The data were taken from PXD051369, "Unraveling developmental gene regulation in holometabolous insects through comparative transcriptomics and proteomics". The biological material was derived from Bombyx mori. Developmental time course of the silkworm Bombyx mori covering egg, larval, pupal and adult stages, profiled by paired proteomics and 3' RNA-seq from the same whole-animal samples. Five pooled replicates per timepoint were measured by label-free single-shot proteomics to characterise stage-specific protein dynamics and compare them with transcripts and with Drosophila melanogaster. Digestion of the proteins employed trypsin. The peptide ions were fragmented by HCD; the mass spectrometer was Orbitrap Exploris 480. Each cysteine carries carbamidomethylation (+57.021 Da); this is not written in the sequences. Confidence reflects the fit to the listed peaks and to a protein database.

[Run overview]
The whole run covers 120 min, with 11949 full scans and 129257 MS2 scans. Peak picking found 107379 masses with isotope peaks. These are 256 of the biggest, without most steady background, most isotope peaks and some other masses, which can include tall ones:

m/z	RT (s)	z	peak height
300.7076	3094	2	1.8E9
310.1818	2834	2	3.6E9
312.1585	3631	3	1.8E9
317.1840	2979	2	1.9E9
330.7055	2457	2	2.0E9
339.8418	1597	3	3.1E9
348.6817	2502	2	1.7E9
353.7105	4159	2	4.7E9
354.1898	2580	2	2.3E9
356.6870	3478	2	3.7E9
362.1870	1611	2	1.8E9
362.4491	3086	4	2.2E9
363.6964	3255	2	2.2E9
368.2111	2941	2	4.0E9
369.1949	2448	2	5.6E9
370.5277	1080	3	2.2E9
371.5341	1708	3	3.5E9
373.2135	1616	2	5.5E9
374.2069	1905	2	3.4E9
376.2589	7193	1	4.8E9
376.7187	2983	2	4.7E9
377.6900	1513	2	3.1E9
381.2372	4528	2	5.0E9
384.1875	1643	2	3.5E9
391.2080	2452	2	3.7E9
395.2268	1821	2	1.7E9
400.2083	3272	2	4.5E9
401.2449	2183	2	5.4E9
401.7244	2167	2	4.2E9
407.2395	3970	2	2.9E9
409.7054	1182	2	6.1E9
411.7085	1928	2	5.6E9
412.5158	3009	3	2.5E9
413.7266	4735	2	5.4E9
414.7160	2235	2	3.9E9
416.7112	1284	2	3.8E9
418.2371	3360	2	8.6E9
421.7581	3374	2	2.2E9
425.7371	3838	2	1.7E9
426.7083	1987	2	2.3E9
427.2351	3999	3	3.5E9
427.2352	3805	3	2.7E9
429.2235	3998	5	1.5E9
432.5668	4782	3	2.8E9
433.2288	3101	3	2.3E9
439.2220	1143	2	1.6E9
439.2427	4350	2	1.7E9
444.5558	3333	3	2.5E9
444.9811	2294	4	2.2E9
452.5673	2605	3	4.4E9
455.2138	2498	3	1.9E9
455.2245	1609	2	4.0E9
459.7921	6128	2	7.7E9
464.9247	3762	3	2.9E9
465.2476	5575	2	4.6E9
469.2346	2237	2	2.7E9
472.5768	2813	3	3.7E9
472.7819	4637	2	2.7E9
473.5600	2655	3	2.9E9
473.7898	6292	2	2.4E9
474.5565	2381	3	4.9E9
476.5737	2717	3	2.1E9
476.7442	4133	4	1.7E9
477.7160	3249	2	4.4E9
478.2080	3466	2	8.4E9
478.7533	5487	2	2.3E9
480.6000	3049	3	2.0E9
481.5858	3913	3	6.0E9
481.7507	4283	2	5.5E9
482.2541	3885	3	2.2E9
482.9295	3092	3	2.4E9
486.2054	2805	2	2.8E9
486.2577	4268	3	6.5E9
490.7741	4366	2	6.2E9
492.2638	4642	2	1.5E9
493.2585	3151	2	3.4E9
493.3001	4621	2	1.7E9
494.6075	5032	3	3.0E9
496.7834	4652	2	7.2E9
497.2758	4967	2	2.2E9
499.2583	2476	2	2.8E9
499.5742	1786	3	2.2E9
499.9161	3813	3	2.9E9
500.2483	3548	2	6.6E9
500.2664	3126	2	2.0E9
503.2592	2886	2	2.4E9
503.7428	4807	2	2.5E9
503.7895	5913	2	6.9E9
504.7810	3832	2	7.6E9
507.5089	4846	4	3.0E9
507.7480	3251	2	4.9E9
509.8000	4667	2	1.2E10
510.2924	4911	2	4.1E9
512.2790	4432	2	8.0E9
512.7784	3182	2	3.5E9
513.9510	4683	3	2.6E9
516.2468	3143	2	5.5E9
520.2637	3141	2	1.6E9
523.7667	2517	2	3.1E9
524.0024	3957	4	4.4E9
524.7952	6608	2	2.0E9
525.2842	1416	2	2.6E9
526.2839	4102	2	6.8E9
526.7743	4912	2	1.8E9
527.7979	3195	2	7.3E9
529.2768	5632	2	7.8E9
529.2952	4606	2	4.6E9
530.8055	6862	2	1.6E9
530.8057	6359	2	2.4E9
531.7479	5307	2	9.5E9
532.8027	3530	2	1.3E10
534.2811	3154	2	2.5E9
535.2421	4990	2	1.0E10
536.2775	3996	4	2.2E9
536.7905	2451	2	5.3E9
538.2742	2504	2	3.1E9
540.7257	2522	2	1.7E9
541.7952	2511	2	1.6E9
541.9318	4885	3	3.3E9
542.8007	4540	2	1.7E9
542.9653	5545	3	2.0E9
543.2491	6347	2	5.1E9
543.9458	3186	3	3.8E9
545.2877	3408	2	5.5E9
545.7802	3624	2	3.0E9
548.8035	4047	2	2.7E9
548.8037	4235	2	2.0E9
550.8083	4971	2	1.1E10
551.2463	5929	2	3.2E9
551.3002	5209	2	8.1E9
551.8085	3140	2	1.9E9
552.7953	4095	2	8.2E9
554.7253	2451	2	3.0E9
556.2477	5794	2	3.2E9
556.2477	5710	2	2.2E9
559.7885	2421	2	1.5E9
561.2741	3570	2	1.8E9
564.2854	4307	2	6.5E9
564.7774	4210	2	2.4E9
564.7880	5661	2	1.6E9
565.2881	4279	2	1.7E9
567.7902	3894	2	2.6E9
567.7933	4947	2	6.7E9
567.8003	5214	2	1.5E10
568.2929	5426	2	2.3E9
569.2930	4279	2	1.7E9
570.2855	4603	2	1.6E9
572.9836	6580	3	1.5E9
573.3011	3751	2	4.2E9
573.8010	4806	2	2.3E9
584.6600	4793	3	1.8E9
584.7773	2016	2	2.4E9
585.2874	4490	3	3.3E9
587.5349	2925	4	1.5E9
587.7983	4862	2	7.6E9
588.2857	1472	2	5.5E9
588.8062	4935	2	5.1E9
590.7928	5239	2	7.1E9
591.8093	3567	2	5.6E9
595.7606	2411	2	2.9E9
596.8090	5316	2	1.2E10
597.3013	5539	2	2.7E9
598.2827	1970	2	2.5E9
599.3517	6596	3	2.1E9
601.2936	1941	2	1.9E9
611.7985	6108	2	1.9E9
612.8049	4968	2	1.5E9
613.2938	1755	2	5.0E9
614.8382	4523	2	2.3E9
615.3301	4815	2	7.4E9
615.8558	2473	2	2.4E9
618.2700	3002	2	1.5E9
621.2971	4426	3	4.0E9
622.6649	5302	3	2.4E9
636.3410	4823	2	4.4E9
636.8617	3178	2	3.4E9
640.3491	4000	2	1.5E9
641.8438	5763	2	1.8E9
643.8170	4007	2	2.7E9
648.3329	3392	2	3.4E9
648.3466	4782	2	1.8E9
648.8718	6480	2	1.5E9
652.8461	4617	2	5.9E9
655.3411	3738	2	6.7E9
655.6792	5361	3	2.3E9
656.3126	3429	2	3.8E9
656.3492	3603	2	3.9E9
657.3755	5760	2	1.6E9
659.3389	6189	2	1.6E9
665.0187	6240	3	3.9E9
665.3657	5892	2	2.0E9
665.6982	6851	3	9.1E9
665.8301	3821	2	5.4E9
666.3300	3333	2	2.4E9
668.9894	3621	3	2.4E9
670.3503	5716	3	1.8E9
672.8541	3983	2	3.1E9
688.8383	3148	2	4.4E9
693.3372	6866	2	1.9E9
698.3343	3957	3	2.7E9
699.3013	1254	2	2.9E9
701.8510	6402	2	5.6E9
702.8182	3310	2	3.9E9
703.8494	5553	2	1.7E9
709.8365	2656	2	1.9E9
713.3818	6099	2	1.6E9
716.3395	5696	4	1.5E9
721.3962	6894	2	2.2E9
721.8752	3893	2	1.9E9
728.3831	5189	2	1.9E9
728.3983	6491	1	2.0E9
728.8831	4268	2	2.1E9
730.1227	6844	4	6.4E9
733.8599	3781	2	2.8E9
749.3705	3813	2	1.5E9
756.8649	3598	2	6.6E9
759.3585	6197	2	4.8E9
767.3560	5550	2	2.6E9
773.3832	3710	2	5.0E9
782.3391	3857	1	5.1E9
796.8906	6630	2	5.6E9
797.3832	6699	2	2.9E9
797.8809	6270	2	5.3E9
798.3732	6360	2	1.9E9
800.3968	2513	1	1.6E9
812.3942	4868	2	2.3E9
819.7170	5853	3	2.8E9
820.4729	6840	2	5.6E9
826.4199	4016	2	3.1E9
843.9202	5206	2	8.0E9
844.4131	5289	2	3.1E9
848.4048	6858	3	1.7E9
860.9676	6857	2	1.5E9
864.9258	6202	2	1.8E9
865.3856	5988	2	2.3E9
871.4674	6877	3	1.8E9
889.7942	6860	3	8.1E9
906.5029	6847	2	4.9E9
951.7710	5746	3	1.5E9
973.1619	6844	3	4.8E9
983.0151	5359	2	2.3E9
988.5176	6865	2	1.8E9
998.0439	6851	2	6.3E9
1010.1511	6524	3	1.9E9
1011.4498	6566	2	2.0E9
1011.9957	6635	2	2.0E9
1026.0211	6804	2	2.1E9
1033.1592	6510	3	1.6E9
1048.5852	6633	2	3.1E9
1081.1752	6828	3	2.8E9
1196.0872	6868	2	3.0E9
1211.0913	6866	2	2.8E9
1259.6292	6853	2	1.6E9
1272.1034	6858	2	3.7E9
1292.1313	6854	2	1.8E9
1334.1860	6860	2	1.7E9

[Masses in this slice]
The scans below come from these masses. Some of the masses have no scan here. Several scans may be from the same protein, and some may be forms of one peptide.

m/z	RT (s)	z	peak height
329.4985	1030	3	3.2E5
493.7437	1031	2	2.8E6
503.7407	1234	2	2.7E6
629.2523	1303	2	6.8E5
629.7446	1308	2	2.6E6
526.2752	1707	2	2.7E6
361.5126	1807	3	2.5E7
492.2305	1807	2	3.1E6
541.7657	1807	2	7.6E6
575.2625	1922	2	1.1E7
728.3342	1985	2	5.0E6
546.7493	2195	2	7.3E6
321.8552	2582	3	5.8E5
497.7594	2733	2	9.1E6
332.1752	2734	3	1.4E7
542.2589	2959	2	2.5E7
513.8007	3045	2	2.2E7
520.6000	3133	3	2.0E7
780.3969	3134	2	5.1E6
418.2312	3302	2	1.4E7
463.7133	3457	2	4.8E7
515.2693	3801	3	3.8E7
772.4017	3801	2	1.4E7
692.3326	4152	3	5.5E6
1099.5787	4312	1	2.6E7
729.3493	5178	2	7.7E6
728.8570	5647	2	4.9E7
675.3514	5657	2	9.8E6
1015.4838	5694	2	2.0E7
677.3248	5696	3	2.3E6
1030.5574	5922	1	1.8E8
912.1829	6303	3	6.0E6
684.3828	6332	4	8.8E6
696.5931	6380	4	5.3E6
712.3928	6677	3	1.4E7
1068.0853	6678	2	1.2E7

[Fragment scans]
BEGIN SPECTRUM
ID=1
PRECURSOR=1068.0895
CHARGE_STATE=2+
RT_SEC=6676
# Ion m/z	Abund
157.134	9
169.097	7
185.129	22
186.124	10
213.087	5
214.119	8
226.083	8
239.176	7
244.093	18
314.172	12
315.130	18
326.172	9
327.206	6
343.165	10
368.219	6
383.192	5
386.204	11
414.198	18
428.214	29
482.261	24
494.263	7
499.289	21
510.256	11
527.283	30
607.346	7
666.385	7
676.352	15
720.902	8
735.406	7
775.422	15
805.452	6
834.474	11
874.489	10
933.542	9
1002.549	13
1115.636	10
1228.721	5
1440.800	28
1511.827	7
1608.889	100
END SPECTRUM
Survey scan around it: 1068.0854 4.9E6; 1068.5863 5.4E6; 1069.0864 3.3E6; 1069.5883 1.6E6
Peak labels: {"676.352": "y6", "775.422": "y7 +V", "874.489": "y8 +V", "1002.549": "y9 +Q", "1115.636": "y10 +I", "1228.721": "y11 +I", "1440.800": "y13 +PD", "720.902": "y13^2", "1511.827": "y14 +A", "1608.889": "y15 +P", "185.129": "b2 +LA", "314.172": "b3 +E", "428.214": "b4 +N", "527.283": "b5 +V", "510.256": "b5-17", "157.134": "a2", "499.289": "a5", "169.097": "internal PA", "186.124": "internal NV-28", "213.087": "internal PD", "214.119": "internal NV", "226.083": "internal EN-18", "244.093": "internal EN", "315.130": "internal AEN", "326.172": "internal PDI", "343.165": "internal ENV", "414.198": "internal AENV", "494.263": "internal PAPDI", "607.346": "internal PAPDII", "666.385": "internal PDIIQV"}
Best match: LAENVPAPDIIQVVGEETLK
How sure: high

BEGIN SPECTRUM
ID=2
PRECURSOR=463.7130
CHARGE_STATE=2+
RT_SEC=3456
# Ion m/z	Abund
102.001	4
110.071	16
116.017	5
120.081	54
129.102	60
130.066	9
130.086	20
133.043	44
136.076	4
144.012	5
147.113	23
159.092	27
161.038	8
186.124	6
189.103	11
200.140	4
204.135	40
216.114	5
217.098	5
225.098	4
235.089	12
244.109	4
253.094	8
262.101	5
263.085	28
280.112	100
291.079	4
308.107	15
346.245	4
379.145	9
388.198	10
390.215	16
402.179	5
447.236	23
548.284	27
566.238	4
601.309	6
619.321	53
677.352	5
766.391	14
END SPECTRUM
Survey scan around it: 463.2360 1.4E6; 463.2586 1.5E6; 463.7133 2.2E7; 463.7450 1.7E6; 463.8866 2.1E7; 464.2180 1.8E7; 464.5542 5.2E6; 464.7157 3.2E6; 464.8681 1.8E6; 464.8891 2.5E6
Peak labels: {"147.113": "y1 +K", "204.135": "y2 +G", "390.215": "y3 +W", "447.236": "y4 +G", "548.284": "y5 +T", "619.321": "y6 +A", "766.391": "y7 +F", "308.107": "b2 +CF", "379.145": "b3 +A", "129.102": "y1-18", "130.086": "y1-17", "186.124": "y2-18", "601.309": "y6-18", "133.043": "a1", "280.112": "a2", "216.114": "internal GW-28", "244.109": "internal GW", "402.179": "internal TGWG", "120.081": "imm(F)", "159.092": "imm(W)"}
Best match: CFATGWGK
How sure: very high

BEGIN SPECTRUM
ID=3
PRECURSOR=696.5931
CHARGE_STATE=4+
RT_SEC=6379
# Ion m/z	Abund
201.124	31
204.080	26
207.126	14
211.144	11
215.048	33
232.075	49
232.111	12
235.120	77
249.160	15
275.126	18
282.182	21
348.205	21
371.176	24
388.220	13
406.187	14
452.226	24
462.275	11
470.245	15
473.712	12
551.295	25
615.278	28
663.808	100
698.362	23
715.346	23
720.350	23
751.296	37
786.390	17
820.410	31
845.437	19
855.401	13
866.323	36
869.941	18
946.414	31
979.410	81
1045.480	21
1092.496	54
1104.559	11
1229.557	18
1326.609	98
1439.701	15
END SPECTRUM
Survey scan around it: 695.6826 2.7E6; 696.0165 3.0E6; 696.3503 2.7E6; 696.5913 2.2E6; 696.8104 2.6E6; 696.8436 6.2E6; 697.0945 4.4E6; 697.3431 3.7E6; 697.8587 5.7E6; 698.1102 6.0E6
Peak labels: {"406.187": "y3 +ACR", "751.296": "y6 +CNA", "866.323": "y7 +D", "979.410": "y8 +L", "1092.496": "y9 +I", "1229.557": "y10 +H", "615.278": "y10^2", "1326.609": "y11 +P", "663.808": "y11^2", "1439.701": "y12 +L", "720.350": "y12^2", "820.410": "y14^2 +SI", "869.941": "y15^2 +V", "1104.559": "y19^2", "232.075": "b2 +AC", "786.390": "b7", "946.414": "b8 +C", "473.712": "b8^2", "1045.480": "b9 +V", "204.080": "a2", "201.124": "internal SI", "207.126": "internal PH-28", "211.144": "internal PL", "235.120": "internal PH", "348.205": "internal LPH", "371.176": "internal PLC", "470.245": "internal PLCV"}
Best match: ACSEKPLCVVSILPHILDCNAACR
How sure: very high

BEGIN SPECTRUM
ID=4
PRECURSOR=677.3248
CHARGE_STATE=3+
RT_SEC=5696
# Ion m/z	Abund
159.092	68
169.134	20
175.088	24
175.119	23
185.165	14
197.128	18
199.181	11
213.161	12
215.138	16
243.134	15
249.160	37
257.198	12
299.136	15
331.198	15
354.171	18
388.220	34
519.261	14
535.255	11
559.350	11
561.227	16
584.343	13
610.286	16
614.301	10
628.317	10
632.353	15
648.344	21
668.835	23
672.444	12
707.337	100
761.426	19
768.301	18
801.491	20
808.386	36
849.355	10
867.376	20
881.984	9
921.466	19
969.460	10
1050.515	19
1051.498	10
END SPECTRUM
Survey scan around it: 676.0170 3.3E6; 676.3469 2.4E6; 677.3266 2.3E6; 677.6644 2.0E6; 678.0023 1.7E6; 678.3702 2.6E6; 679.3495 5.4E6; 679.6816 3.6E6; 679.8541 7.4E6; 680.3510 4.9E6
Peak labels: {"610.286": "y5", "707.337": "y6 +P", "354.171": "y6^2", "808.386": "y7 +T", "921.466": "y8 +L", "1050.515": "y9 +E", "768.301": "b7", "867.376": "b8 +V", "849.355": "b8-18", "249.160": "a2", "299.136": "internal PSN"}
Best match: LYDSSSDVIELTPSNFDK
How sure: high

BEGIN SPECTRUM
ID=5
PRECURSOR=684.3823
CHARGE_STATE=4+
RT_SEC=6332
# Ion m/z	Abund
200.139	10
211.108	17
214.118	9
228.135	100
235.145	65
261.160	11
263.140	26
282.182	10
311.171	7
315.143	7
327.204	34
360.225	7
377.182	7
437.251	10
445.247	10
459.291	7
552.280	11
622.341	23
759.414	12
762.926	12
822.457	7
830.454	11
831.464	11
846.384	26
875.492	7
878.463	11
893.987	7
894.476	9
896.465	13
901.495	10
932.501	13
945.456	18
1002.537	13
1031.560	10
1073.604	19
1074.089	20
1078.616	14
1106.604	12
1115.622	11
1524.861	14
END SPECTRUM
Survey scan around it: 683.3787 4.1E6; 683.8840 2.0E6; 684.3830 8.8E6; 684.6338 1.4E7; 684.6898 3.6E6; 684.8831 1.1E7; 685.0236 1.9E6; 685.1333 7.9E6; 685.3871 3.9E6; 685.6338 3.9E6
Peak labels: {"360.225": "y4", "459.291": "y5 +V", "759.414": "y7 +HY", "830.454": "y8 +A", "901.495": "y9 +A", "1002.537": "y10 +T", "1115.622": "y11 +L", "1524.861": "y15", "762.926": "y15^2", "831.464": "y16^2 +H", "228.135": "b2 +LN", "327.204": "b3 +V", "1073.604": "b11", "822.457": "y16-18^2", "211.108": "b2-17", "200.139": "a2", "214.118": "internal NV", "235.145": "internal VY-28", "263.140": "internal VY", "311.171": "internal PNV", "377.182": "internal NVY"}
Best match: LNVYVGGGSLIHPNVVLTAAHYVAAAK
How sure: high

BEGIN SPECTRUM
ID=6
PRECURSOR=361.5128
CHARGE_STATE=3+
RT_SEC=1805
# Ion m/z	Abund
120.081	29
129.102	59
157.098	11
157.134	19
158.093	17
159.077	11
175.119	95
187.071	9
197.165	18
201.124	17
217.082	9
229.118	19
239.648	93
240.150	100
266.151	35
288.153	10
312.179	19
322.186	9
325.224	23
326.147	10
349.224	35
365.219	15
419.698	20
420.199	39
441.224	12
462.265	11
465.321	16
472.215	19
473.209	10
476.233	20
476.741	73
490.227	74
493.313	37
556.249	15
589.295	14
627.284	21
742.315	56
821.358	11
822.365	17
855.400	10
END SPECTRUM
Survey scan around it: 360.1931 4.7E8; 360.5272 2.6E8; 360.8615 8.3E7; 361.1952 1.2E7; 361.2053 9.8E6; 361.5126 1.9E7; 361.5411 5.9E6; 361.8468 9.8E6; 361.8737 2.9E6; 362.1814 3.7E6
Peak labels: {"175.119": "y1 +R", "312.179": "y2 +H", "441.224": "y3 +E", "556.249": "y4 +D", "627.284": "y5 +A", "742.315": "y6 +D", "855.400": "y7 +L", "157.098": "b2 +VG", "158.093": "y1-17", "129.102": "a2"}
Best match: VGALDADEHR
How sure: very high
Probably co-isolated: KVPPAVEGER [z=3] - b3 325.224, y4 490.227, b5 493.313, y5 589.295

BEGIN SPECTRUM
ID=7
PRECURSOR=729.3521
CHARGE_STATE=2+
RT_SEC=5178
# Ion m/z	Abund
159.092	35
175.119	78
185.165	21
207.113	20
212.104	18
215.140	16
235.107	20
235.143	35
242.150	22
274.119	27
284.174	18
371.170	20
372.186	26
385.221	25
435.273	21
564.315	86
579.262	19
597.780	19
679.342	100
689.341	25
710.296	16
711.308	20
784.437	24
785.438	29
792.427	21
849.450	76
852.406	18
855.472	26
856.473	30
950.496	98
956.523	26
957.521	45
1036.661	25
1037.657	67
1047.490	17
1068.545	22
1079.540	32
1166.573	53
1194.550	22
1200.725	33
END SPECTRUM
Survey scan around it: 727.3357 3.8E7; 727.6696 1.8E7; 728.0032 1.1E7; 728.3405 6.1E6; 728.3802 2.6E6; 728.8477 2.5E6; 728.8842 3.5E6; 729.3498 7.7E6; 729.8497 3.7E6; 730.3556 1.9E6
Peak labels: {"175.119": "y1 +R", "435.273": "y3 +FL", "564.315": "y4 +E", "679.342": "y5 +N(+0.98)", "792.427": "y6 +I", "849.450": "y7 +G", "950.496": "y8 +T", "1079.540": "y9 +E", "1166.573": "y10 +S", "274.119": "b3-18", "207.113": "internal SF-28", "235.107": "internal SF"}
Best match: GSFSETGIN(+0.98)EFLR
How sure: very high

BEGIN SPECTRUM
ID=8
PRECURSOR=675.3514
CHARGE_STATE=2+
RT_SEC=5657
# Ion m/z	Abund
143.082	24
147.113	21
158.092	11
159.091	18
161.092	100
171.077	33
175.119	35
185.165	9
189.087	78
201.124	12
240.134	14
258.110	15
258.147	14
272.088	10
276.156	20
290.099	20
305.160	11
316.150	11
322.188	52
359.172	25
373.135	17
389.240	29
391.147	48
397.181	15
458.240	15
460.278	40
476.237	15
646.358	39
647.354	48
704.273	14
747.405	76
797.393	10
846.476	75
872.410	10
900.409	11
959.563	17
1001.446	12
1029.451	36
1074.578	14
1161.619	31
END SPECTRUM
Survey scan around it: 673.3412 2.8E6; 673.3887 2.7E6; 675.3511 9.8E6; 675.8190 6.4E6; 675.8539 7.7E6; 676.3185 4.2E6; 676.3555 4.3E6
Peak labels: {"147.113": "y1 +K", "276.156": "y2 +E", "389.240": "y3 +L", "460.278": "y4 +A", "646.358": "y5 +W", "747.405": "y6 +T", "846.476": "y7 +V", "959.563": "y8 +I", "1074.578": "y9 +D", "1161.619": "y10 +S", "189.087": "b2 +TS", "391.147": "b4 +SD", "258.147": "y2-18", "171.077": "b2-18", "258.110": "b3-18", "373.135": "b4-18", "872.410": "b8-18", "161.092": "a2", "201.124": "internal VT", "272.088": "internal SSD-18", "290.099": "internal SSD", "316.150": "internal SDI", "359.172": "internal TWA", "458.240": "internal VTWA", "159.091": "imm(W)"}
Best match: TSSDIVTWALEK
How sure: very high

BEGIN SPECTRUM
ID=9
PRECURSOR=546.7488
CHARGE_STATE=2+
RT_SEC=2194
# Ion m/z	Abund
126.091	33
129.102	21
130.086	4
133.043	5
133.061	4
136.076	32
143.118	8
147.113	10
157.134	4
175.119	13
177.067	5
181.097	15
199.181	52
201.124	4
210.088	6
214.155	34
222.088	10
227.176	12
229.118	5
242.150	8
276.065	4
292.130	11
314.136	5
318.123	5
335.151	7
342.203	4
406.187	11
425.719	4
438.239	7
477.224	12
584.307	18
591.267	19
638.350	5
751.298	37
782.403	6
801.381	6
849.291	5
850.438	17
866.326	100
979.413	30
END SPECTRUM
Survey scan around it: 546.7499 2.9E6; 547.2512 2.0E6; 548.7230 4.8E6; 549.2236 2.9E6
Relative to scan 3, the neutral mass is about 1690.86 Da lighter. Recurring here: that scan's y3, y6, y7 and y8.
Peak labels: {"175.119": "y1 +R", "335.151": "y2 +C", "406.187": "y3 +A", "477.224": "y4 +A", "591.267": "y5 +N", "751.298": "y6 +C", "866.326": "y7 +D", "979.413": "y8 +L", "227.176": "b2 +IL", "342.203": "b3 +D", "318.123": "y2-17", "849.291": "y7-17", "199.181": "a2", "201.124": "internal LD-28", "229.118": "internal LD", "276.065": "internal DC", "133.043": "imm(C(cam))"}
Best match: ILDCNAACR
How sure: very high

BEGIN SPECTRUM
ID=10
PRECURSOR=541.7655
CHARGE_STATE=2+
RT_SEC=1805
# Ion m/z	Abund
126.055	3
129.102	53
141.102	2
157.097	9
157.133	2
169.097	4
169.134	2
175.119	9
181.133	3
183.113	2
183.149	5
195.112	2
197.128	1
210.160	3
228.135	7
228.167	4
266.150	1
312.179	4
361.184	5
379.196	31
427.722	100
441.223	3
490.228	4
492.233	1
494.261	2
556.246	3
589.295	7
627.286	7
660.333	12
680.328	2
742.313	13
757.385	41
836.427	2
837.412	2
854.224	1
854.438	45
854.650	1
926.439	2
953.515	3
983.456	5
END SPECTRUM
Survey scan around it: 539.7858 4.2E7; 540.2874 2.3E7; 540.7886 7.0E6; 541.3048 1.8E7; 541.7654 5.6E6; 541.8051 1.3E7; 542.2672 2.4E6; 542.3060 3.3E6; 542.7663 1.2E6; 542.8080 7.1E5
The same neutral mass as scan 6, at another charge and at about the same time. Recurring here: that scan's b2, y1, y2, y3, y4, y5 and y6.
Peak labels: {"175.119": "y1 +R", "312.179": "y2 +H", "441.223": "y3 +E", "556.246": "y4 +D", "627.286": "y5 +A", "742.313": "y6 +D", "926.439": "y8 +AL", "983.456": "y9 +G", "492.233": "y9^2", "157.097": "b2 +VG", "228.135": "b3 +A", "129.102": "a2"}
Best match: VGALDADEHR
How sure: very high
Probably co-isolated: KVPPAVEGER [z=2] - y3 361.184, y4 490.228, y5 589.295, y6 660.333, y7 757.385, y8 854.438

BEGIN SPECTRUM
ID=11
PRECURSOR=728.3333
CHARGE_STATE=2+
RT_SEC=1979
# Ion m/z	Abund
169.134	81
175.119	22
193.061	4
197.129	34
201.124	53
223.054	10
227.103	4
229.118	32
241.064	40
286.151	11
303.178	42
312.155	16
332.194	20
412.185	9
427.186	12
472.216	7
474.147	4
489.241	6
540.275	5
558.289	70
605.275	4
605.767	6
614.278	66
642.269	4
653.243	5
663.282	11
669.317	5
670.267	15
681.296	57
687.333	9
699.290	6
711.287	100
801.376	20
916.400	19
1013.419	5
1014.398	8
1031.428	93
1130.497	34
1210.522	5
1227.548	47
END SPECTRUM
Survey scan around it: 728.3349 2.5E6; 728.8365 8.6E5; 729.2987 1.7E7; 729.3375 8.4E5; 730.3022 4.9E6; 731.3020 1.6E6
Peak labels: {"332.194": "y3 +GQK", "558.289": "y5 +PE", "687.333": "y6 +E", "801.376": "y7 +N", "916.400": "y8 +D", "1031.428": "y9 +D", "1130.497": "y10 +V", "1227.548": "y11 +P", "614.278": "y11^2", "229.118": "b2 +VE", "669.317": "y6-18", "1013.419": "y9-18", "1014.398": "y9-17", "1210.522": "y11-17", "605.275": "y11-18^2", "605.767": "y11-17^2", "201.124": "a2", "169.134": "internal PV-28", "197.129": "internal PV", "227.103": "internal EP", "312.155": "internal PVD", "412.185": "internal PEGQ", "427.186": "internal PVDD", "474.147": "internal DDNE", "670.267": "internal PVDDNE"}
Best match: VEPVDDNEPEGQK
How sure: very high

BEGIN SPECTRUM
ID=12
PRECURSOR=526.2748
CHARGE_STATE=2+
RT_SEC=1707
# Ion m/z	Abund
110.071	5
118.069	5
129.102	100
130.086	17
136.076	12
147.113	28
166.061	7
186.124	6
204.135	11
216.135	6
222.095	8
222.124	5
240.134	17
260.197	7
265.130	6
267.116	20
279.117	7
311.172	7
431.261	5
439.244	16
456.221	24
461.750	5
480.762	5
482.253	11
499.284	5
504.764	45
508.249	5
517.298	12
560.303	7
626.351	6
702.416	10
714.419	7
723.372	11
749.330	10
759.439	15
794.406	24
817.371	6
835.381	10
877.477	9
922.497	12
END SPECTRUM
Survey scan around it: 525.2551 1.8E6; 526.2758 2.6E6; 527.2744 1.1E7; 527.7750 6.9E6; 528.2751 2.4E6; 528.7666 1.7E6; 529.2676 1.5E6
Peak labels: {"147.113": "y1 +K", "204.135": "y2 +G", "431.261": "y4 +NL", "216.135": "y4^2", "560.303": "y5 +E", "723.372": "y6 +Y", "794.406": "y7 +A", "922.497": "y8 +K", "461.750": "y8^2", "129.102": "y1-18", "130.086": "y1-17", "186.124": "y2-18", "240.134": "b2-18", "311.172": "b3-18", "136.076": "imm(Y)"}
Best match: EKAYENLGK
How sure: very high

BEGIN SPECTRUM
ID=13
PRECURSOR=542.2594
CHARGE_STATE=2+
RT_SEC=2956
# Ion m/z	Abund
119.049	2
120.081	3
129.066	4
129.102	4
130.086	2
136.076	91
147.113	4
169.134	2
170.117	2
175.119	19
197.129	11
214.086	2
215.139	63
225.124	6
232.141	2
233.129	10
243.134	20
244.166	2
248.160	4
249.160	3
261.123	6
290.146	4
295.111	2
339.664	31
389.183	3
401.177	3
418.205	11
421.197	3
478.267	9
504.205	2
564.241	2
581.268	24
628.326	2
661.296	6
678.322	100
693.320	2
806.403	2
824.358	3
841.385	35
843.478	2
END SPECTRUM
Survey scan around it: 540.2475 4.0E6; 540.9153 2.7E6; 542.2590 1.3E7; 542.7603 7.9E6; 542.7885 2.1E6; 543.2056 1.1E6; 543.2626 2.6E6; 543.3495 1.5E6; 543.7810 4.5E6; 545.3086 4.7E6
Peak labels: {"175.119": "y1 +R", "290.146": "y2 +D", "418.205": "y3 +Q", "581.268": "y4 +Y", "678.322": "y5 +P", "339.664": "y5^2", "841.385": "y6 +Y", "421.197": "y6^2", "243.134": "b2 +EI", "401.177": "y3-17", "564.241": "y4-17", "661.296": "y5-17", "824.358": "y6-17", "225.124": "b2-18", "215.139": "a2", "233.129": "internal YP-28", "261.123": "internal YP", "389.183": "internal PYQ", "136.076": "imm(Y)"}
Best match: EIYPYQDR
How sure: very high

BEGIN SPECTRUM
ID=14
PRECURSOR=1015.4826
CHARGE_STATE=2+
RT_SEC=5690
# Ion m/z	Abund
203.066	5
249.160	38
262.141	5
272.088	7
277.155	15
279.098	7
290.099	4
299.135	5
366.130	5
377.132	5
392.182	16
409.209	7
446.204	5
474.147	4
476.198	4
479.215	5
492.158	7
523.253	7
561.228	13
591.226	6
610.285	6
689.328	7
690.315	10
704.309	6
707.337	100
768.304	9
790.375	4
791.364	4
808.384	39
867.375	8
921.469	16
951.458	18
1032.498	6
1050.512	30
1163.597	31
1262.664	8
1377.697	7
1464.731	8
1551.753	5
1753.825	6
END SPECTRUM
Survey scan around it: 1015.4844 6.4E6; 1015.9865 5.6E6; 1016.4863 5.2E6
The same neutral mass as scan 4, in a different charge state and at about the same time. The peaks in common include that scan's b7, b8, y5, y6, y7, y8 and y9.
Peak labels: {"262.141": "y2 +DK", "409.209": "y3 +F", "523.253": "y4 +N", "610.285": "y5 +S", "707.337": "y6 +P", "808.384": "y7 +T", "921.469": "y8 +L", "1050.512": "y9 +E", "1163.597": "y10 +I", "1262.664": "y11 +V", "1377.697": "y12 +D", "1464.731": "y13 +S", "1551.753": "y14 +S", "1753.825": "y16 +DS", "277.155": "b2 +LY", "392.182": "b3 +D", "479.215": "b4 +S", "768.304": "b7 +SSD", "867.375": "b8 +V", "689.328": "y6-18", "690.315": "y6-17", "790.375": "y7-18", "791.364": "y7-17", "1032.498": "y9-18", "249.160": "a2", "203.066": "internal DS", "272.088": "internal DSS-18", "279.098": "internal YD", "290.099": "internal DSS", "299.135": "internal PSN", "366.130": "internal YDS", "377.132": "internal DSSS", "446.204": "internal PSNF", "561.228": "internal PSNFD"}
Best match: LYDSSSDVIELTPSNFDK
How sure: very high

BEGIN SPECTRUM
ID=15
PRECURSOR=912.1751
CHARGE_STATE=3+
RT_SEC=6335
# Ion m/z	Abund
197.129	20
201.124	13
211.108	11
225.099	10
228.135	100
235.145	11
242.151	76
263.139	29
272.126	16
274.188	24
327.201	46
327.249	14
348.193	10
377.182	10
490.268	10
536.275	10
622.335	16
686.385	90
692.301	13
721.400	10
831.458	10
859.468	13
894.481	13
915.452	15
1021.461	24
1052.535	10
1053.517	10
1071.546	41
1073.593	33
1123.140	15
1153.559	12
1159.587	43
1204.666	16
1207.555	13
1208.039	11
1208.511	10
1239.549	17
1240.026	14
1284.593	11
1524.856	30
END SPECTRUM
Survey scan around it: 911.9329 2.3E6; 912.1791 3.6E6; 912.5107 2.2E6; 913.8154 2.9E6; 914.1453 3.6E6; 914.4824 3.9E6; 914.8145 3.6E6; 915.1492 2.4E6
Same neutral mass as scan 5, at another charge and at about the same time. Recurring here: that scan's b2, b3, b11, y15 and y16^2.
Peak labels: {"1524.856": "y15", "831.458": "y16^2 +H", "1123.140": "y23^2", "1204.666": "y24^2 +Y", "228.135": "b2 +LN", "327.201": "b3 +V", "490.268": "b4 +Y", "1073.593": "b11", "201.124": "y2-17", "211.108": "b2-17", "377.182": "internal NVY"}
Best match: LNVYVGGGSLIHPNVVLTAAHYVAAAK
How sure: low
Probably co-isolated: VAAIQSIFISHPTGEM(+15.99)MQAMAEMTHNDPSVEVR [z=4] - b3 242.151, y2 274.188, y6 686.385, y8 915.452, y10 1153.559

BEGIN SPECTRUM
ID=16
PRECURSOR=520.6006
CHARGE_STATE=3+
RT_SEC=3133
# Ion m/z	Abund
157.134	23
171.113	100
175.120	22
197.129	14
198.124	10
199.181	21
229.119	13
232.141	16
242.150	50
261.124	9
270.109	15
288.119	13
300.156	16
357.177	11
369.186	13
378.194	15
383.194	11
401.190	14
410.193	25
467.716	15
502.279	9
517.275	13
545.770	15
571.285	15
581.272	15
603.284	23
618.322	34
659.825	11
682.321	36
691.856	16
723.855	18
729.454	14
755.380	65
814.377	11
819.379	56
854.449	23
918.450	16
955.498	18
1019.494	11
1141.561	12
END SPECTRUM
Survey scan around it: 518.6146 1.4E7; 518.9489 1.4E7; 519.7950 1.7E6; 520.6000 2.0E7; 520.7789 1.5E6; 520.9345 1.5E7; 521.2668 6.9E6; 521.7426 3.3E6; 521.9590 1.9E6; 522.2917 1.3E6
Peak labels: {"175.120": "y1 +R", "581.272": "y5", "682.321": "y6 +T", "819.379": "y7 +H", "410.193": "y7^2", "918.450": "y8 +V", "1019.494": "y9 +T", "545.770": "y10^2 +A", "603.284": "y11^2 +D", "659.825": "y12^2 +L", "723.855": "y14^2 +GA", "171.113": "b2 +LG", "242.150": "b3 +A", "517.275": "y5-64", "618.322": "y6-64", "755.380": "y7-64", "378.194": "y7-64^2", "401.190": "y7-18^2", "854.449": "y8-64", "955.498": "y9-64", "1141.561": "y11-64", "571.285": "y11-64^2", "691.856": "y14-64^2", "229.119": "internal LD", "270.109": "internal DAT-18", "288.119": "internal DAT", "300.156": "internal ALD", "357.177": "internal GALD"}
Best match: LGALDATVHTTM(+15.99)ASR
How sure: very high

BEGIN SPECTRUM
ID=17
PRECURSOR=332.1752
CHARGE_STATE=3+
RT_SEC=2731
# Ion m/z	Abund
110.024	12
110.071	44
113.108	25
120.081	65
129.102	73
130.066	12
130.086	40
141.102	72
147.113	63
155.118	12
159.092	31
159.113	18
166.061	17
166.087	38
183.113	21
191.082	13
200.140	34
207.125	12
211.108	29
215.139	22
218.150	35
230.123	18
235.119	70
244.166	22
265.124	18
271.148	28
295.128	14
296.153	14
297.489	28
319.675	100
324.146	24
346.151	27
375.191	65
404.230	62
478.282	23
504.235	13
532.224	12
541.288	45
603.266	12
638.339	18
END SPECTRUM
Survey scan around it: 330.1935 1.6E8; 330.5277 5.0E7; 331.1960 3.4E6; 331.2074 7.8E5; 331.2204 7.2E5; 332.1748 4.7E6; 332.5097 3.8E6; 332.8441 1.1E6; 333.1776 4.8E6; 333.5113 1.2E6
Peak labels: {"147.113": "y1 +K", "218.150": "y2 +A", "404.230": "y3 +W", "541.288": "y4 +H", "271.148": "y4^2", "638.339": "y5 +P", "319.675": "y5^2", "129.102": "y1-18", "130.086": "y1-17", "375.191": "y6-18^2", "211.108": "b2-17", "200.140": "a2", "207.125": "internal PH-28", "235.119": "internal PH", "296.153": "internal HW-28", "324.146": "internal HW", "110.071": "imm(H)", "159.092": "imm(W)"}
Best match: NLEPHWAK
How sure: very high

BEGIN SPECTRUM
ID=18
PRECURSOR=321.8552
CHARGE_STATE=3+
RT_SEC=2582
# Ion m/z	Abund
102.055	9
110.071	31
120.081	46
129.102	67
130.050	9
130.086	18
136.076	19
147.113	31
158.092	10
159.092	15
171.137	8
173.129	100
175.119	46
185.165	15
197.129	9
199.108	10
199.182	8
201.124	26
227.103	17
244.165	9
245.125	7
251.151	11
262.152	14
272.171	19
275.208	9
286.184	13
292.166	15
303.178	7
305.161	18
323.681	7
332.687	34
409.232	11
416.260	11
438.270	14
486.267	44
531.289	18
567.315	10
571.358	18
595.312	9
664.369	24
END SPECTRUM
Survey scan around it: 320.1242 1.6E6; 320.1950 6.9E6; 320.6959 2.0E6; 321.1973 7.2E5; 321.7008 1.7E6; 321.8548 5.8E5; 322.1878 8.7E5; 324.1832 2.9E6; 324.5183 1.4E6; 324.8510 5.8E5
Peak labels: {"147.113": "y1 +K", "275.208": "y2 +K", "438.270": "y3 +Y", "567.315": "y4 +E", "664.369": "y5 +P", "332.687": "y5^2", "201.124": "b2 +SL", "129.102": "y1-18", "130.086": "y1-17", "323.681": "y5-18^2", "173.129": "a2", "102.055": "imm(E)", "136.076": "imm(Y)"}
Best match: SLVPEYKK
How sure: very high

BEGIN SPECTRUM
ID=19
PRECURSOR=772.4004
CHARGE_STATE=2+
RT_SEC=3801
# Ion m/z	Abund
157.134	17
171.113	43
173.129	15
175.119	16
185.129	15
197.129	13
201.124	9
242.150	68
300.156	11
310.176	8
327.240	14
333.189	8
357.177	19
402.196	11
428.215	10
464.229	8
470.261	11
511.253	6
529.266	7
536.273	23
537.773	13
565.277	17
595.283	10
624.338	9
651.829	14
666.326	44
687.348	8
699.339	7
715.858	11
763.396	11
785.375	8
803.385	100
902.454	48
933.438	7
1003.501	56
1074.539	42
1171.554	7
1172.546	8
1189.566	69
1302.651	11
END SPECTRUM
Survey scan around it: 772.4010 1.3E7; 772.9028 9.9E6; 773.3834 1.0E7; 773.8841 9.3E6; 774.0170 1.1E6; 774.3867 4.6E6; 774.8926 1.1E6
Relative to scan 16, this peptide measures about 15.99 Da lighter. Recurring here: that scan's b2, b3 and y1. Shifted by that mass, divided by the ion's charge: scan 16's y5 to 565.277, y6 to 666.326, y7 to 803.385, y7^2 to 402.196, y8 to 902.454.
Peak labels: {"175.119": "y1 +R", "333.189": "y3 +AS", "464.229": "y4 +M", "565.277": "y5 +T", "666.326": "y6 +T", "803.385": "y7 +H", "402.196": "y7^2", "902.454": "y8 +V", "1003.501": "y9 +T", "1074.539": "y10 +A", "537.773": "y10^2", "1189.566": "y11 +D", "595.283": "y11^2", "1302.651": "y12 +L", "651.829": "y12^2", "687.348": "y13^2 +A", "715.858": "y14^2 +G", "171.113": "b2 +LG", "242.150": "b3 +A", "470.261": "b5 +LD", "785.375": "y7-18", "1171.554": "y11-18", "1172.546": "y11-17", "624.338": "b7-18", "763.396": "parent-18^2", "157.134": "internal AL-28", "173.129": "internal TV-28", "185.129": "internal AL", "201.124": "internal TV", "300.156": "internal ALD", "357.177": "internal GALD"}
Best match: LGALDATVHTTMASR
How sure: very high

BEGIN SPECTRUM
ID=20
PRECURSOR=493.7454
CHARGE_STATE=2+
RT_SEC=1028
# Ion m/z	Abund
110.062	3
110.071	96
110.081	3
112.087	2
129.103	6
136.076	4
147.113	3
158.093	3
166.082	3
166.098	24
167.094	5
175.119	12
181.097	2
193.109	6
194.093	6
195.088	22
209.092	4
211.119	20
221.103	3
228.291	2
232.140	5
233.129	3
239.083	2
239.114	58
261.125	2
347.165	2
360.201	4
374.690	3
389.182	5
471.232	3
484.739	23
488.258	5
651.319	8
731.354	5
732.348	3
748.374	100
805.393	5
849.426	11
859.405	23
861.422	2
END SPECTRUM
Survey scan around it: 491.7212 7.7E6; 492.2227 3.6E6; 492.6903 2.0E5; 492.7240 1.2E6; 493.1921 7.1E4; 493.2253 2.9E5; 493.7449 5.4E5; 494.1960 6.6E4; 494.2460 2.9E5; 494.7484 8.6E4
Peak labels: {"175.119": "y1 +R", "360.201": "y3 +GQ", "488.258": "y4 +Q", "651.319": "y5 +Y", "748.374": "y6 +P", "374.690": "y6^2", "849.426": "y7 +T", "239.114": "b2 +HT", "158.093": "y1-17", "471.232": "y4-17", "731.354": "y6-17", "221.103": "b2-18", "211.119": "a2", "484.739": "parent-18^2", "233.129": "internal PY-28", "261.125": "internal PY", "389.182": "internal PYQ", "110.071": "imm(H)", "112.087": "imm(R-17)", "136.076": "imm(Y)"}
Best match: HTPYQGQR
How sure: very high

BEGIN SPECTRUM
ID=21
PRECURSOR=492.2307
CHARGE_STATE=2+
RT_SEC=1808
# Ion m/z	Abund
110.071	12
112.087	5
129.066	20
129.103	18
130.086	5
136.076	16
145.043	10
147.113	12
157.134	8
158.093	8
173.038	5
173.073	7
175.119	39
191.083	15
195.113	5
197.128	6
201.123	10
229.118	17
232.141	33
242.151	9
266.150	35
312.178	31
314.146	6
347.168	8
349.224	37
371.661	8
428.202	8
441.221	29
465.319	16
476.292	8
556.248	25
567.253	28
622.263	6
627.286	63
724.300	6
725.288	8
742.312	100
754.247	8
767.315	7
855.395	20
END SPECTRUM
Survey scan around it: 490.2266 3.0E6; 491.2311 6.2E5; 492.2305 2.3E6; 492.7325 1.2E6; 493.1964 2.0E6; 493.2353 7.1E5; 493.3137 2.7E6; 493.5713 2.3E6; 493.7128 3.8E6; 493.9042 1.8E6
Compared with scan 10, the neutral mass is about 99.07 Da lighter. The two peak together, so the shorter may have broken off the longer in the ion source. Shared peaks include that scan's y1, y2, y3, y4, y5 and y6. Shifted by that mass: that scan's b3 to 129.066 (b2 here).
Peak labels: {"175.119": "y1 +R", "312.178": "y2 +H", "441.221": "y3 +E", "556.248": "y4 +D", "627.286": "y5 +A", "314.146": "y5^2", "742.312": "y6 +D", "371.661": "y6^2", "855.395": "y7 +L", "428.202": "y7^2", "129.066": "b2 +GA", "242.151": "b3 +L", "158.093": "y1-17", "724.300": "y6-18", "725.288": "y6-17", "201.123": "internal LD-28", "229.118": "internal LD", "110.071": "imm(H)", "112.087": "imm(R-17)"}
Best match: GALDADEHR
How sure: very high

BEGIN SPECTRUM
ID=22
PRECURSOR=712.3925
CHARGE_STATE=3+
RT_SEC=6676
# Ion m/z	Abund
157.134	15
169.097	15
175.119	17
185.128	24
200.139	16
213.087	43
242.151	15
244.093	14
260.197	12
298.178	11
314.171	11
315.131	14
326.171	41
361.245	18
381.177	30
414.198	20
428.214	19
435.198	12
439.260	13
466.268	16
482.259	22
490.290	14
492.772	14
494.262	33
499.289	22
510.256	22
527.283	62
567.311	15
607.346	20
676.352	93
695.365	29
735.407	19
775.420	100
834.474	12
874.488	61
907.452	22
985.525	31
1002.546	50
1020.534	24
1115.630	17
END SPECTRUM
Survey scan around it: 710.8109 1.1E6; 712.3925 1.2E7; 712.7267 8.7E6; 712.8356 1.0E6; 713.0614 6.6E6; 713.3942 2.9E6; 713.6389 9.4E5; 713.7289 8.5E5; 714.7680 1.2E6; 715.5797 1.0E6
The same neutral mass as scan 1, in a different charge state and at about the same time. Recurring here: scan 1's b3, b4, b5, y6, y7, y8, y9 and y10.
Peak labels: {"260.197": "y2 +LK", "361.245": "y3 +T", "490.290": "y4 +E", "676.352": "y6 +GE", "775.420": "y7 +V", "874.488": "y8 +V", "1002.546": "y9 +Q", "1115.630": "y10 +I", "185.128": "b2 +LA", "314.171": "b3 +E", "428.214": "b4 +N", "527.283": "b5 +V", "907.452": "b9", "1020.534": "b10 +I", "985.525": "y9-17", "492.772": "y9-18^2", "510.256": "b5-17", "157.134": "a2", "499.289": "a5", "169.097": "internal PA", "213.087": "internal PD", "242.151": "internal IQ", "244.093": "internal EN", "315.131": "internal AEN", "326.171": "internal PDI", "381.177": "internal PAPD", "414.198": "internal AENV", "494.262": "internal PAPDI", "567.311": "internal PDIIQ", "607.346": "internal PAPDII"}
Best match: LAENVPAPDIIQVVGEETLK
How sure: very high

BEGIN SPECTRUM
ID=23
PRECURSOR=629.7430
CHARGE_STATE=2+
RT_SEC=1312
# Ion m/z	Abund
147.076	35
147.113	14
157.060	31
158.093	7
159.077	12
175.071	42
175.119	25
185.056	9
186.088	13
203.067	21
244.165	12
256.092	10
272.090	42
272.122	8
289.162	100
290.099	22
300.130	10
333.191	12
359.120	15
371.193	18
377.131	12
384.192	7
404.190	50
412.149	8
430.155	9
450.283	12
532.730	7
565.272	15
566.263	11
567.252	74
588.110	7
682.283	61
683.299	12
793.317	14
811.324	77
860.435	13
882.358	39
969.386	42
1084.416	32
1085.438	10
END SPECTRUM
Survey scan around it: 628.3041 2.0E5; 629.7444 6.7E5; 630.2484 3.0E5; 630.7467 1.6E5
Peak labels: {"175.119": "y1 +R", "289.162": "y3 +GG", "404.190": "y4 +N(+0.98)", "567.252": "y5 +Y", "682.283": "y6 +D", "811.324": "y7 +E", "882.358": "y8 +A", "969.386": "y9 +S", "1084.416": "y10 +D", "175.071": "b2 +SS", "290.099": "b3 +D", "377.131": "b4 +S", "158.093": "y1-17", "793.317": "y7-18", "157.060": "b2-18", "272.090": "b3-18", "359.120": "b4-18", "430.155": "b5-18", "147.076": "a2", "159.077": "internal SA", "185.056": "internal SD-18", "203.067": "internal SD"}
Best match: SSDSAEDYN(+0.98)GGR
How sure: very high

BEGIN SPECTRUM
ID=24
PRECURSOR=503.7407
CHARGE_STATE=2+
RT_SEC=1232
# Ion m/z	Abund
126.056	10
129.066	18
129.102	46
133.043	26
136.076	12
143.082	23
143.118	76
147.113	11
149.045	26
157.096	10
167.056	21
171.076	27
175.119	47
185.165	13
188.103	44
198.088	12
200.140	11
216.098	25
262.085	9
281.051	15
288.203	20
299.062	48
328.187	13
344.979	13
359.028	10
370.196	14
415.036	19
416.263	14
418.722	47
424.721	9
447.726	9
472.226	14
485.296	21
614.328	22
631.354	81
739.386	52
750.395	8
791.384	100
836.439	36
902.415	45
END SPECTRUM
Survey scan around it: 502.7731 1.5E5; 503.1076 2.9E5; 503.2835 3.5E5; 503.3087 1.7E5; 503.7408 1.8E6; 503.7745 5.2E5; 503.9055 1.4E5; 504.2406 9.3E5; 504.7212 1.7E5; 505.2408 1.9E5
Peak labels: {"175.119": "y1 +R", "288.203": "y2 +L", "416.263": "y3 +Q", "631.354": "y5 +QS", "791.384": "y6 +C", "216.098": "b2 +NT", "614.328": "y5-17", "198.088": "b2-18", "188.103": "a2", "133.043": "imm(C(cam))"}
Best match: NTCQSQLR
How sure: very high

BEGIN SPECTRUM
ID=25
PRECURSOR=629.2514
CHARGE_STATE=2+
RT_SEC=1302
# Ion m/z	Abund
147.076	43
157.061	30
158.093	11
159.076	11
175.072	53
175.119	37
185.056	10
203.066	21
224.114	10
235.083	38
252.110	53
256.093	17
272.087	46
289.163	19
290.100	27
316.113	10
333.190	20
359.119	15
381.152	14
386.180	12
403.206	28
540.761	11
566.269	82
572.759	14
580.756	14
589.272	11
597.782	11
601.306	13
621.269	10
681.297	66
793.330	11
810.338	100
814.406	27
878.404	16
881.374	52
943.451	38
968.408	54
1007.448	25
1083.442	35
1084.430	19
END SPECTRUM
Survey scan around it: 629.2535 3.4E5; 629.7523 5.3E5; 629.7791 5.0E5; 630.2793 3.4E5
Relative to scan 23, this peptide measures about 0.98 Da lighter. The peaks in common include that scan's b2, b3, y1 and y3. Moved by the same mass: scan 23's y4 to 403.206, y5 to 566.269, y6 to 681.297, y7 to 810.338, y8 to 881.374.
Peak labels: {"175.119": "y1 +R", "289.163": "y3 +GG", "403.206": "y4 +N", "566.269": "y5 +Y", "681.297": "y6 +D", "810.338": "y7 +E", "881.374": "y8 +A", "968.408": "y9 +S", "1083.442": "y10 +D", "175.072": "b2 +SS", "290.100": "b3 +D", "158.093": "y1-17", "386.180": "y4-17", "157.061": "b2-18", "272.087": "b3-18", "359.119": "b4-18", "147.076": "a2", "159.076": "internal SA", "185.056": "internal SD-18", "203.066": "internal SD", "316.113": "internal AED"}
Best match: SSDSAEDYNGGR
How sure: very high

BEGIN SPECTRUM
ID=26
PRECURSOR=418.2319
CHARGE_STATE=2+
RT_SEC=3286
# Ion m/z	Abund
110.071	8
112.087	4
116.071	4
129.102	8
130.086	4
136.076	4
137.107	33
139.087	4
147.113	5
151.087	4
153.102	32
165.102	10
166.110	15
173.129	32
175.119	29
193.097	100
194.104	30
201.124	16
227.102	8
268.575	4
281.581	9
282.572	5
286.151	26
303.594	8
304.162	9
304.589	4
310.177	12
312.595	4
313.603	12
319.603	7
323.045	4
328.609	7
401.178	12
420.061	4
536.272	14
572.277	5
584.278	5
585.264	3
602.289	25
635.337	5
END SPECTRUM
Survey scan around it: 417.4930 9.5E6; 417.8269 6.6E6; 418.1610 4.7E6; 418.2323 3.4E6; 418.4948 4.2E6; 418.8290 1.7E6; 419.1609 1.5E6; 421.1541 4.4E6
Compared with scan 18, the neutral mass is about 128.09 Da lighter. Recurring here: that scan's b2 and y1. Shifted by that mass: scan 18's y3 to 310.177 (y2 here), y5 to 536.272 (y4 here).
Peak labels: {"147.113": "y1 +K", "310.177": "y2 +Y", "536.272": "y4 +PE", "635.337": "y5 +V", "201.124": "b2 +SL", "129.102": "y1-18", "130.086": "y1-17", "173.129": "a2", "136.076": "imm(Y)"}
Best match: SLVPEYK
How sure: high

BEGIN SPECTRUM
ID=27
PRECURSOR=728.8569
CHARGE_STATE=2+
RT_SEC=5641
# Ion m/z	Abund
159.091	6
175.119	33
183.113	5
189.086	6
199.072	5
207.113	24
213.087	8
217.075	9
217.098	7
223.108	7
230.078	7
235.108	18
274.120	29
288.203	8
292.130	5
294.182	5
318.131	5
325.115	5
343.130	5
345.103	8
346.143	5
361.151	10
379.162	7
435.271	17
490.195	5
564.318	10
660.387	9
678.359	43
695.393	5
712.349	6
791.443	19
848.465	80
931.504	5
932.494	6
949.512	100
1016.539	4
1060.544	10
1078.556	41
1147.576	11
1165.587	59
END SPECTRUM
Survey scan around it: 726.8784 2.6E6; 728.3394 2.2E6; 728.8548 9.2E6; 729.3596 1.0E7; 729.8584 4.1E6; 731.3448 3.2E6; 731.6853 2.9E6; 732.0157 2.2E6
Compared with scan 7, the neutral mass is about 0.99 Da lighter. Shared peaks include that scan's y1, y3 and y4. Moved by the same mass: that scan's y5 to 678.359, y6 to 791.443, y7 to 848.465, y8 to 949.512, y9 to 1078.556.
Peak labels: {"175.119": "y1 +R", "288.203": "y2 +L", "435.271": "y3 +F", "564.318": "y4 +E", "678.359": "y5 +N", "791.443": "y6 +I", "848.465": "y7 +G", "949.512": "y8 +T", "1078.556": "y9 +E", "1165.587": "y10 +S", "292.130": "b3 +GSF", "379.162": "b4 +S", "931.504": "y8-18", "932.494": "y8-17", "1060.544": "y9-18", "1147.576": "y10-18", "274.120": "b3-18", "361.151": "b4-18", "490.195": "b5-18", "207.113": "internal SF-28", "217.098": "internal SF-18", "235.108": "internal SF", "318.131": "internal SET"}
Best match: GSFSETGINEFLR
How sure: very high

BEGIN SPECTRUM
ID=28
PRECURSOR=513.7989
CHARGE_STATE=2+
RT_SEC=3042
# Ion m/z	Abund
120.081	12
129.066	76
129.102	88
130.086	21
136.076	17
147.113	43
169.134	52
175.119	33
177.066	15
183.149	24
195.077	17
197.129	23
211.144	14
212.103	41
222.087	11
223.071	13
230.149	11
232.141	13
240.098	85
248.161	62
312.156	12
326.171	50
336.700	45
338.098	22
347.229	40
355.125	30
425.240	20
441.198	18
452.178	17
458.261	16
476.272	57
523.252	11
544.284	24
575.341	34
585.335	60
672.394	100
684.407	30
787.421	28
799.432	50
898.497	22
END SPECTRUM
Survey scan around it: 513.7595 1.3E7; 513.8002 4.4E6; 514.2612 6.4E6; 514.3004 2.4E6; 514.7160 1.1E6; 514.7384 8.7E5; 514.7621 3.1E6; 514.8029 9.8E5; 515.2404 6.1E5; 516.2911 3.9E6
Peak labels: {"175.119": "y1 +R", "585.335": "y5", "684.407": "y6 +V", "799.432": "y7 +D", "898.497": "y8 +V", "211.144": "b2-17", "326.171": "b3-17", "425.240": "b4-17", "312.156": "internal DVP"}
Best match: KVDVPVVDR
How sure: very high

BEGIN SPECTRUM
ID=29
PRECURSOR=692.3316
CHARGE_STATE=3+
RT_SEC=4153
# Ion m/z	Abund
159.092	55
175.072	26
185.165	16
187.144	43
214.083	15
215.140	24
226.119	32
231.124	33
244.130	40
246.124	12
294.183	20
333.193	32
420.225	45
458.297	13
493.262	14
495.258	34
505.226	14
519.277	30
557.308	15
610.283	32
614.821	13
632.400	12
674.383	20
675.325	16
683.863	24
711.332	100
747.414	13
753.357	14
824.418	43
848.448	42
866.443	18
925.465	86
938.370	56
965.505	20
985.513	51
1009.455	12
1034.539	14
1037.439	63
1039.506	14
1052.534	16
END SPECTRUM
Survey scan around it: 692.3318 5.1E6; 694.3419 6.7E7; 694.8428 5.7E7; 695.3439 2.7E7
Peak labels: {"294.183": "y2 +FK", "495.258": "y4 +SN", "610.283": "y5 +D", "711.332": "y6 +T", "824.418": "y7 +L", "925.465": "y8 +T", "175.072": "b2 +SS", "938.370": "b10", "1037.439": "b11 +V", "214.083": "b3-18"}
Best match: SSGSSSDKSDVITLTDSNFK
How sure: high

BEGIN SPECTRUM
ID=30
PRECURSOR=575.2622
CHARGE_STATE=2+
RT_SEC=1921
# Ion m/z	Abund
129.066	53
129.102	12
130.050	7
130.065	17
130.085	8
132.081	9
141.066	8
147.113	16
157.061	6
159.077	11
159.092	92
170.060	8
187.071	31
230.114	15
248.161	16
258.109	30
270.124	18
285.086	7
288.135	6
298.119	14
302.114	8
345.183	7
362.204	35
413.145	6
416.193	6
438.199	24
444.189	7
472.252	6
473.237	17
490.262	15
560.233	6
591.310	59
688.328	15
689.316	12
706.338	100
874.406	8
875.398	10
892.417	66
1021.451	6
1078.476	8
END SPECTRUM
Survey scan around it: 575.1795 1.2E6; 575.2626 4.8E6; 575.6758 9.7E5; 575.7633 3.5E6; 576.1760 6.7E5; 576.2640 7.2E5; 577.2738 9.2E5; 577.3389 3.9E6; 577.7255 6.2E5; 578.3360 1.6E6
Peak labels: {"147.113": "y1 +K", "248.161": "y2 +T", "362.204": "y3 +N", "490.262": "y4 +Q", "591.310": "y5 +T", "706.338": "y6 +D", "892.417": "y7 +W", "1021.451": "y8 +E", "1078.476": "y9 +G", "129.066": "b2 +AG", "258.109": "b3 +E", "444.189": "b4 +W", "129.102": "y1-18", "130.085": "y1-17", "472.252": "y4-18", "473.237": "y4-17", "688.328": "y6-18", "689.316": "y6-17", "874.406": "y7-18", "875.398": "y7-17", "438.199": "y7-17^2", "230.114": "a3", "416.193": "a4", "159.077": "internal GE-28", "187.071": "internal GE", "302.114": "internal WD", "159.092": "imm(W)"}
Best match: AGEWDTQNTK
How sure: very high

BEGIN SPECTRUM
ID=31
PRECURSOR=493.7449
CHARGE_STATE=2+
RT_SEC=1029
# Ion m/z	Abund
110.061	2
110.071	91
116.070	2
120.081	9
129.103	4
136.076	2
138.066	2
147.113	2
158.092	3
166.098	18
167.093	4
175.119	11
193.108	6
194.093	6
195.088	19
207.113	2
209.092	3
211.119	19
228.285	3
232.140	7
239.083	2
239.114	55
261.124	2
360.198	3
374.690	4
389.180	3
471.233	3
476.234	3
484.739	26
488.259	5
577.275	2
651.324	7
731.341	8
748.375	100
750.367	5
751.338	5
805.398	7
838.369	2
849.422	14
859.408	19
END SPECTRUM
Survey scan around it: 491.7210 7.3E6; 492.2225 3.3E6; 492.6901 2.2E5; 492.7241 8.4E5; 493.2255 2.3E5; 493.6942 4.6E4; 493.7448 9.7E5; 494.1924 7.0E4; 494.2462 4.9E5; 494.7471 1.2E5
The same precursor as scan 20 and at about the same time. Recurring here: that scan's b2, y1, y3, y4, y5, y6, y6^2 and y7.
Peak labels: {"175.119": "y1 +R", "360.198": "y3 +GQ", "488.259": "y4 +Q", "651.324": "y5 +Y", "748.375": "y6 +P", "374.690": "y6^2", "849.422": "y7 +T", "239.114": "b2 +HT", "158.092": "y1-17", "471.233": "y4-17", "731.341": "y6-17", "211.119": "a2", "484.739": "parent-18^2", "261.124": "internal PY", "389.180": "internal PYQ", "110.071": "imm(H)", "136.076": "imm(Y)"}
Best match: HTPYQGQR
How sure: very high

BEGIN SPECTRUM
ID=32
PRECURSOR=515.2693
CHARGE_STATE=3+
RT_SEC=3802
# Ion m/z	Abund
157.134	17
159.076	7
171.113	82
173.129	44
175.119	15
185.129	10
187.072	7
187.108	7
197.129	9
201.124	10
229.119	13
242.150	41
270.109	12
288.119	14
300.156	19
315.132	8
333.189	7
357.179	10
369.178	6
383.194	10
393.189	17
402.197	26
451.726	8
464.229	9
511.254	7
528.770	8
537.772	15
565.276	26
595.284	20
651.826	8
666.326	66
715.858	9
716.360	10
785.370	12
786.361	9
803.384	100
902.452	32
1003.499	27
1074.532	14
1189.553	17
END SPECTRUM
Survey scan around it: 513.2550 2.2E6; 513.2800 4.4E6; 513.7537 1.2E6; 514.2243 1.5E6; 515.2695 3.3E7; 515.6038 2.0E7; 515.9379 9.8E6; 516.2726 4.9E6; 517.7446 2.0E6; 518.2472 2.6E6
Same neutral mass as scan 19, at another charge and at about the same time. Shared peaks include that scan's y8, y9, y10, y10^2, y11, y11^2, y12^2 and y14^2.
Peak labels: {"175.119": "y1 +R", "333.189": "y3 +AS", "464.229": "y4 +M", "565.276": "y5 +T", "666.326": "y6 +T", "803.384": "y7 +H", "402.197": "y7^2", "902.452": "y8 +V", "451.726": "y8^2", "1003.499": "y9 +T", "1074.532": "y10 +A", "537.772": "y10^2", "1189.553": "y11 +D", "595.284": "y11^2", "651.826": "y12^2 +L", "715.858": "y14^2 +GA", "171.113": "b2 +LG", "242.150": "b3 +A", "785.370": "y7-18", "786.361": "y7-17", "393.189": "y7-18^2", "528.770": "y10-18^2", "157.134": "internal AL-28", "159.076": "internal AS", "173.129": "internal TV-28", "185.129": "internal AL", "187.072": "internal DA", "201.124": "internal TV", "229.119": "internal LD", "270.109": "internal DAT-18", "288.119": "internal DAT", "300.156": "internal ALD", "357.179": "internal GALD", "716.360": "y14^2+i"}
Best match: LGALDATVHTTMASR
How sure: very high

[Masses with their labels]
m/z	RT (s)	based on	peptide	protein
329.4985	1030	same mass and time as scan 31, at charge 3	HTPYQGQR	protein disulfide-isomerase (A0A8R1WL22)
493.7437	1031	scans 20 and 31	HTPYQGQR	protein disulfide-isomerase (A0A8R1WL22)
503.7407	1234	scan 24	NTCQSQLR	SPH1
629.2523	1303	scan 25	SSDSAEDYNGGR	protein disulfide-isomerase (A0A8R1WL22)
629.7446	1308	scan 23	SSDSAEDYN(+0.98)GGR	protein disulfide-isomerase (A0A8R1WL22)
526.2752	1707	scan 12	EKAYENLGK	protein disulfide-isomerase (A0A8R1WL22)
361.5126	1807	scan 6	VGALDADEHR	protein disulfide-isomerase (A0A8R1WL22)
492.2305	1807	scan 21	GALDADEHR	protein disulfide-isomerase (A0A8R1WL22)
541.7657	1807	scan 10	VGALDADEHR	protein disulfide-isomerase (A0A8R1WL22)
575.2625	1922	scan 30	AGEWDTQNTK	SPH1
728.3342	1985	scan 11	VEPVDDNEPEGQK	SPH1
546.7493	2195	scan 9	ILDCNAACR	protein disulfide-isomerase (A0A8R1WL22)
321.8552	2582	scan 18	SLVPEYKK	protein disulfide-isomerase (A0A8R1WL22)
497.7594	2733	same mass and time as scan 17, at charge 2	NLEPHWAK	protein disulfide-isomerase (A0A8R1WL22)
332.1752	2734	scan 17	NLEPHWAK	protein disulfide-isomerase (A0A8R1WL22)
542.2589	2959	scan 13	EIYPYQDR	SPH1
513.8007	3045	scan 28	KVDVPVVDR	SPH1
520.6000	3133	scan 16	LGALDATVHTTM(+15.99)ASR	protein disulfide-isomerase (A0A8R1WL22)
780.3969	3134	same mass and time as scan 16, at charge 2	LGALDATVHTTM(+15.99)ASR	protein disulfide-isomerase (A0A8R1WL22)
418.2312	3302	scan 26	SLVPEYK	protein disulfide-isomerase (A0A8R1WL22)
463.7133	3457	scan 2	CFATGWGK	SPH1
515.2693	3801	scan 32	LGALDATVHTTMASR	protein disulfide-isomerase (A0A8R1WL22)
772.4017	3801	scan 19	LGALDATVHTTMASR	protein disulfide-isomerase (A0A8R1WL22)
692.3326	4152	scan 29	SSGSSSDKSDVITLTDSNFK	protein disulfide-isomerase (A0A8R1WL22)
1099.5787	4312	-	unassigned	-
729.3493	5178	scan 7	GSFSETGIN(+0.98)EFLR	protein disulfide-isomerase (A0A8R1WL22)
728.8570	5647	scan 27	GSFSETGINEFLR	protein disulfide-isomerase (A0A8R1WL22)
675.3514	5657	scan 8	TSSDIVTWALEK	protein disulfide-isomerase (A0A8R1WL22)
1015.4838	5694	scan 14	LYDSSSDVIELTPSNFDK	protein disulfide-isomerase (A0A8R1WL22)
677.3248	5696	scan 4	LYDSSSDVIELTPSNFDK	protein disulfide-isomerase (A0A8R1WL22)
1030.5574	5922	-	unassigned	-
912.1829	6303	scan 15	LNVYVGGGSLIHPNVVLTAAHYVAAAK (uncertain)	SPH1, if the peptide is right
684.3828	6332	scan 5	LNVYVGGGSLIHPNVVLTAAHYVAAAK	SPH1
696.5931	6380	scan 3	ACSEKPLCVVSILPHILDCNAACR	protein disulfide-isomerase (A0A8R1WL22)
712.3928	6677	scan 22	LAENVPAPDIIQVVGEETLK	protein disulfide-isomerase (A0A8R1WL22)
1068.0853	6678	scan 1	LAENVPAPDIIQVVGEETLK	protein disulfide-isomerase (A0A8R1WL22)

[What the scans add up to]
- Scans 1, 3, 4, 6, 7, 8, 9, 10, 12, 14, 16, 17, 18, 19, 20, 21, 22, 23, 25, 26, 27, 29, 31 and 32: 16 peptides of protein disulfide-isomerase (A0A8R1WL22). These scans cover residues 19-36, 59-66, 77-86, 108-115, 130-138, 140-159, 183-190, 201-215, 233-300 and 361-373 of its 424 residues.
- Scans 2, 5, 11, 13, 24, 28 and 30: 7 peptides of Phenoloxidase-activating factor 2 (SPH1, Q8I9N4). These scans cover residues 175-214, 220-237, 290-297 and 312-328 of its 420 residues. Scan 15 may belong here too.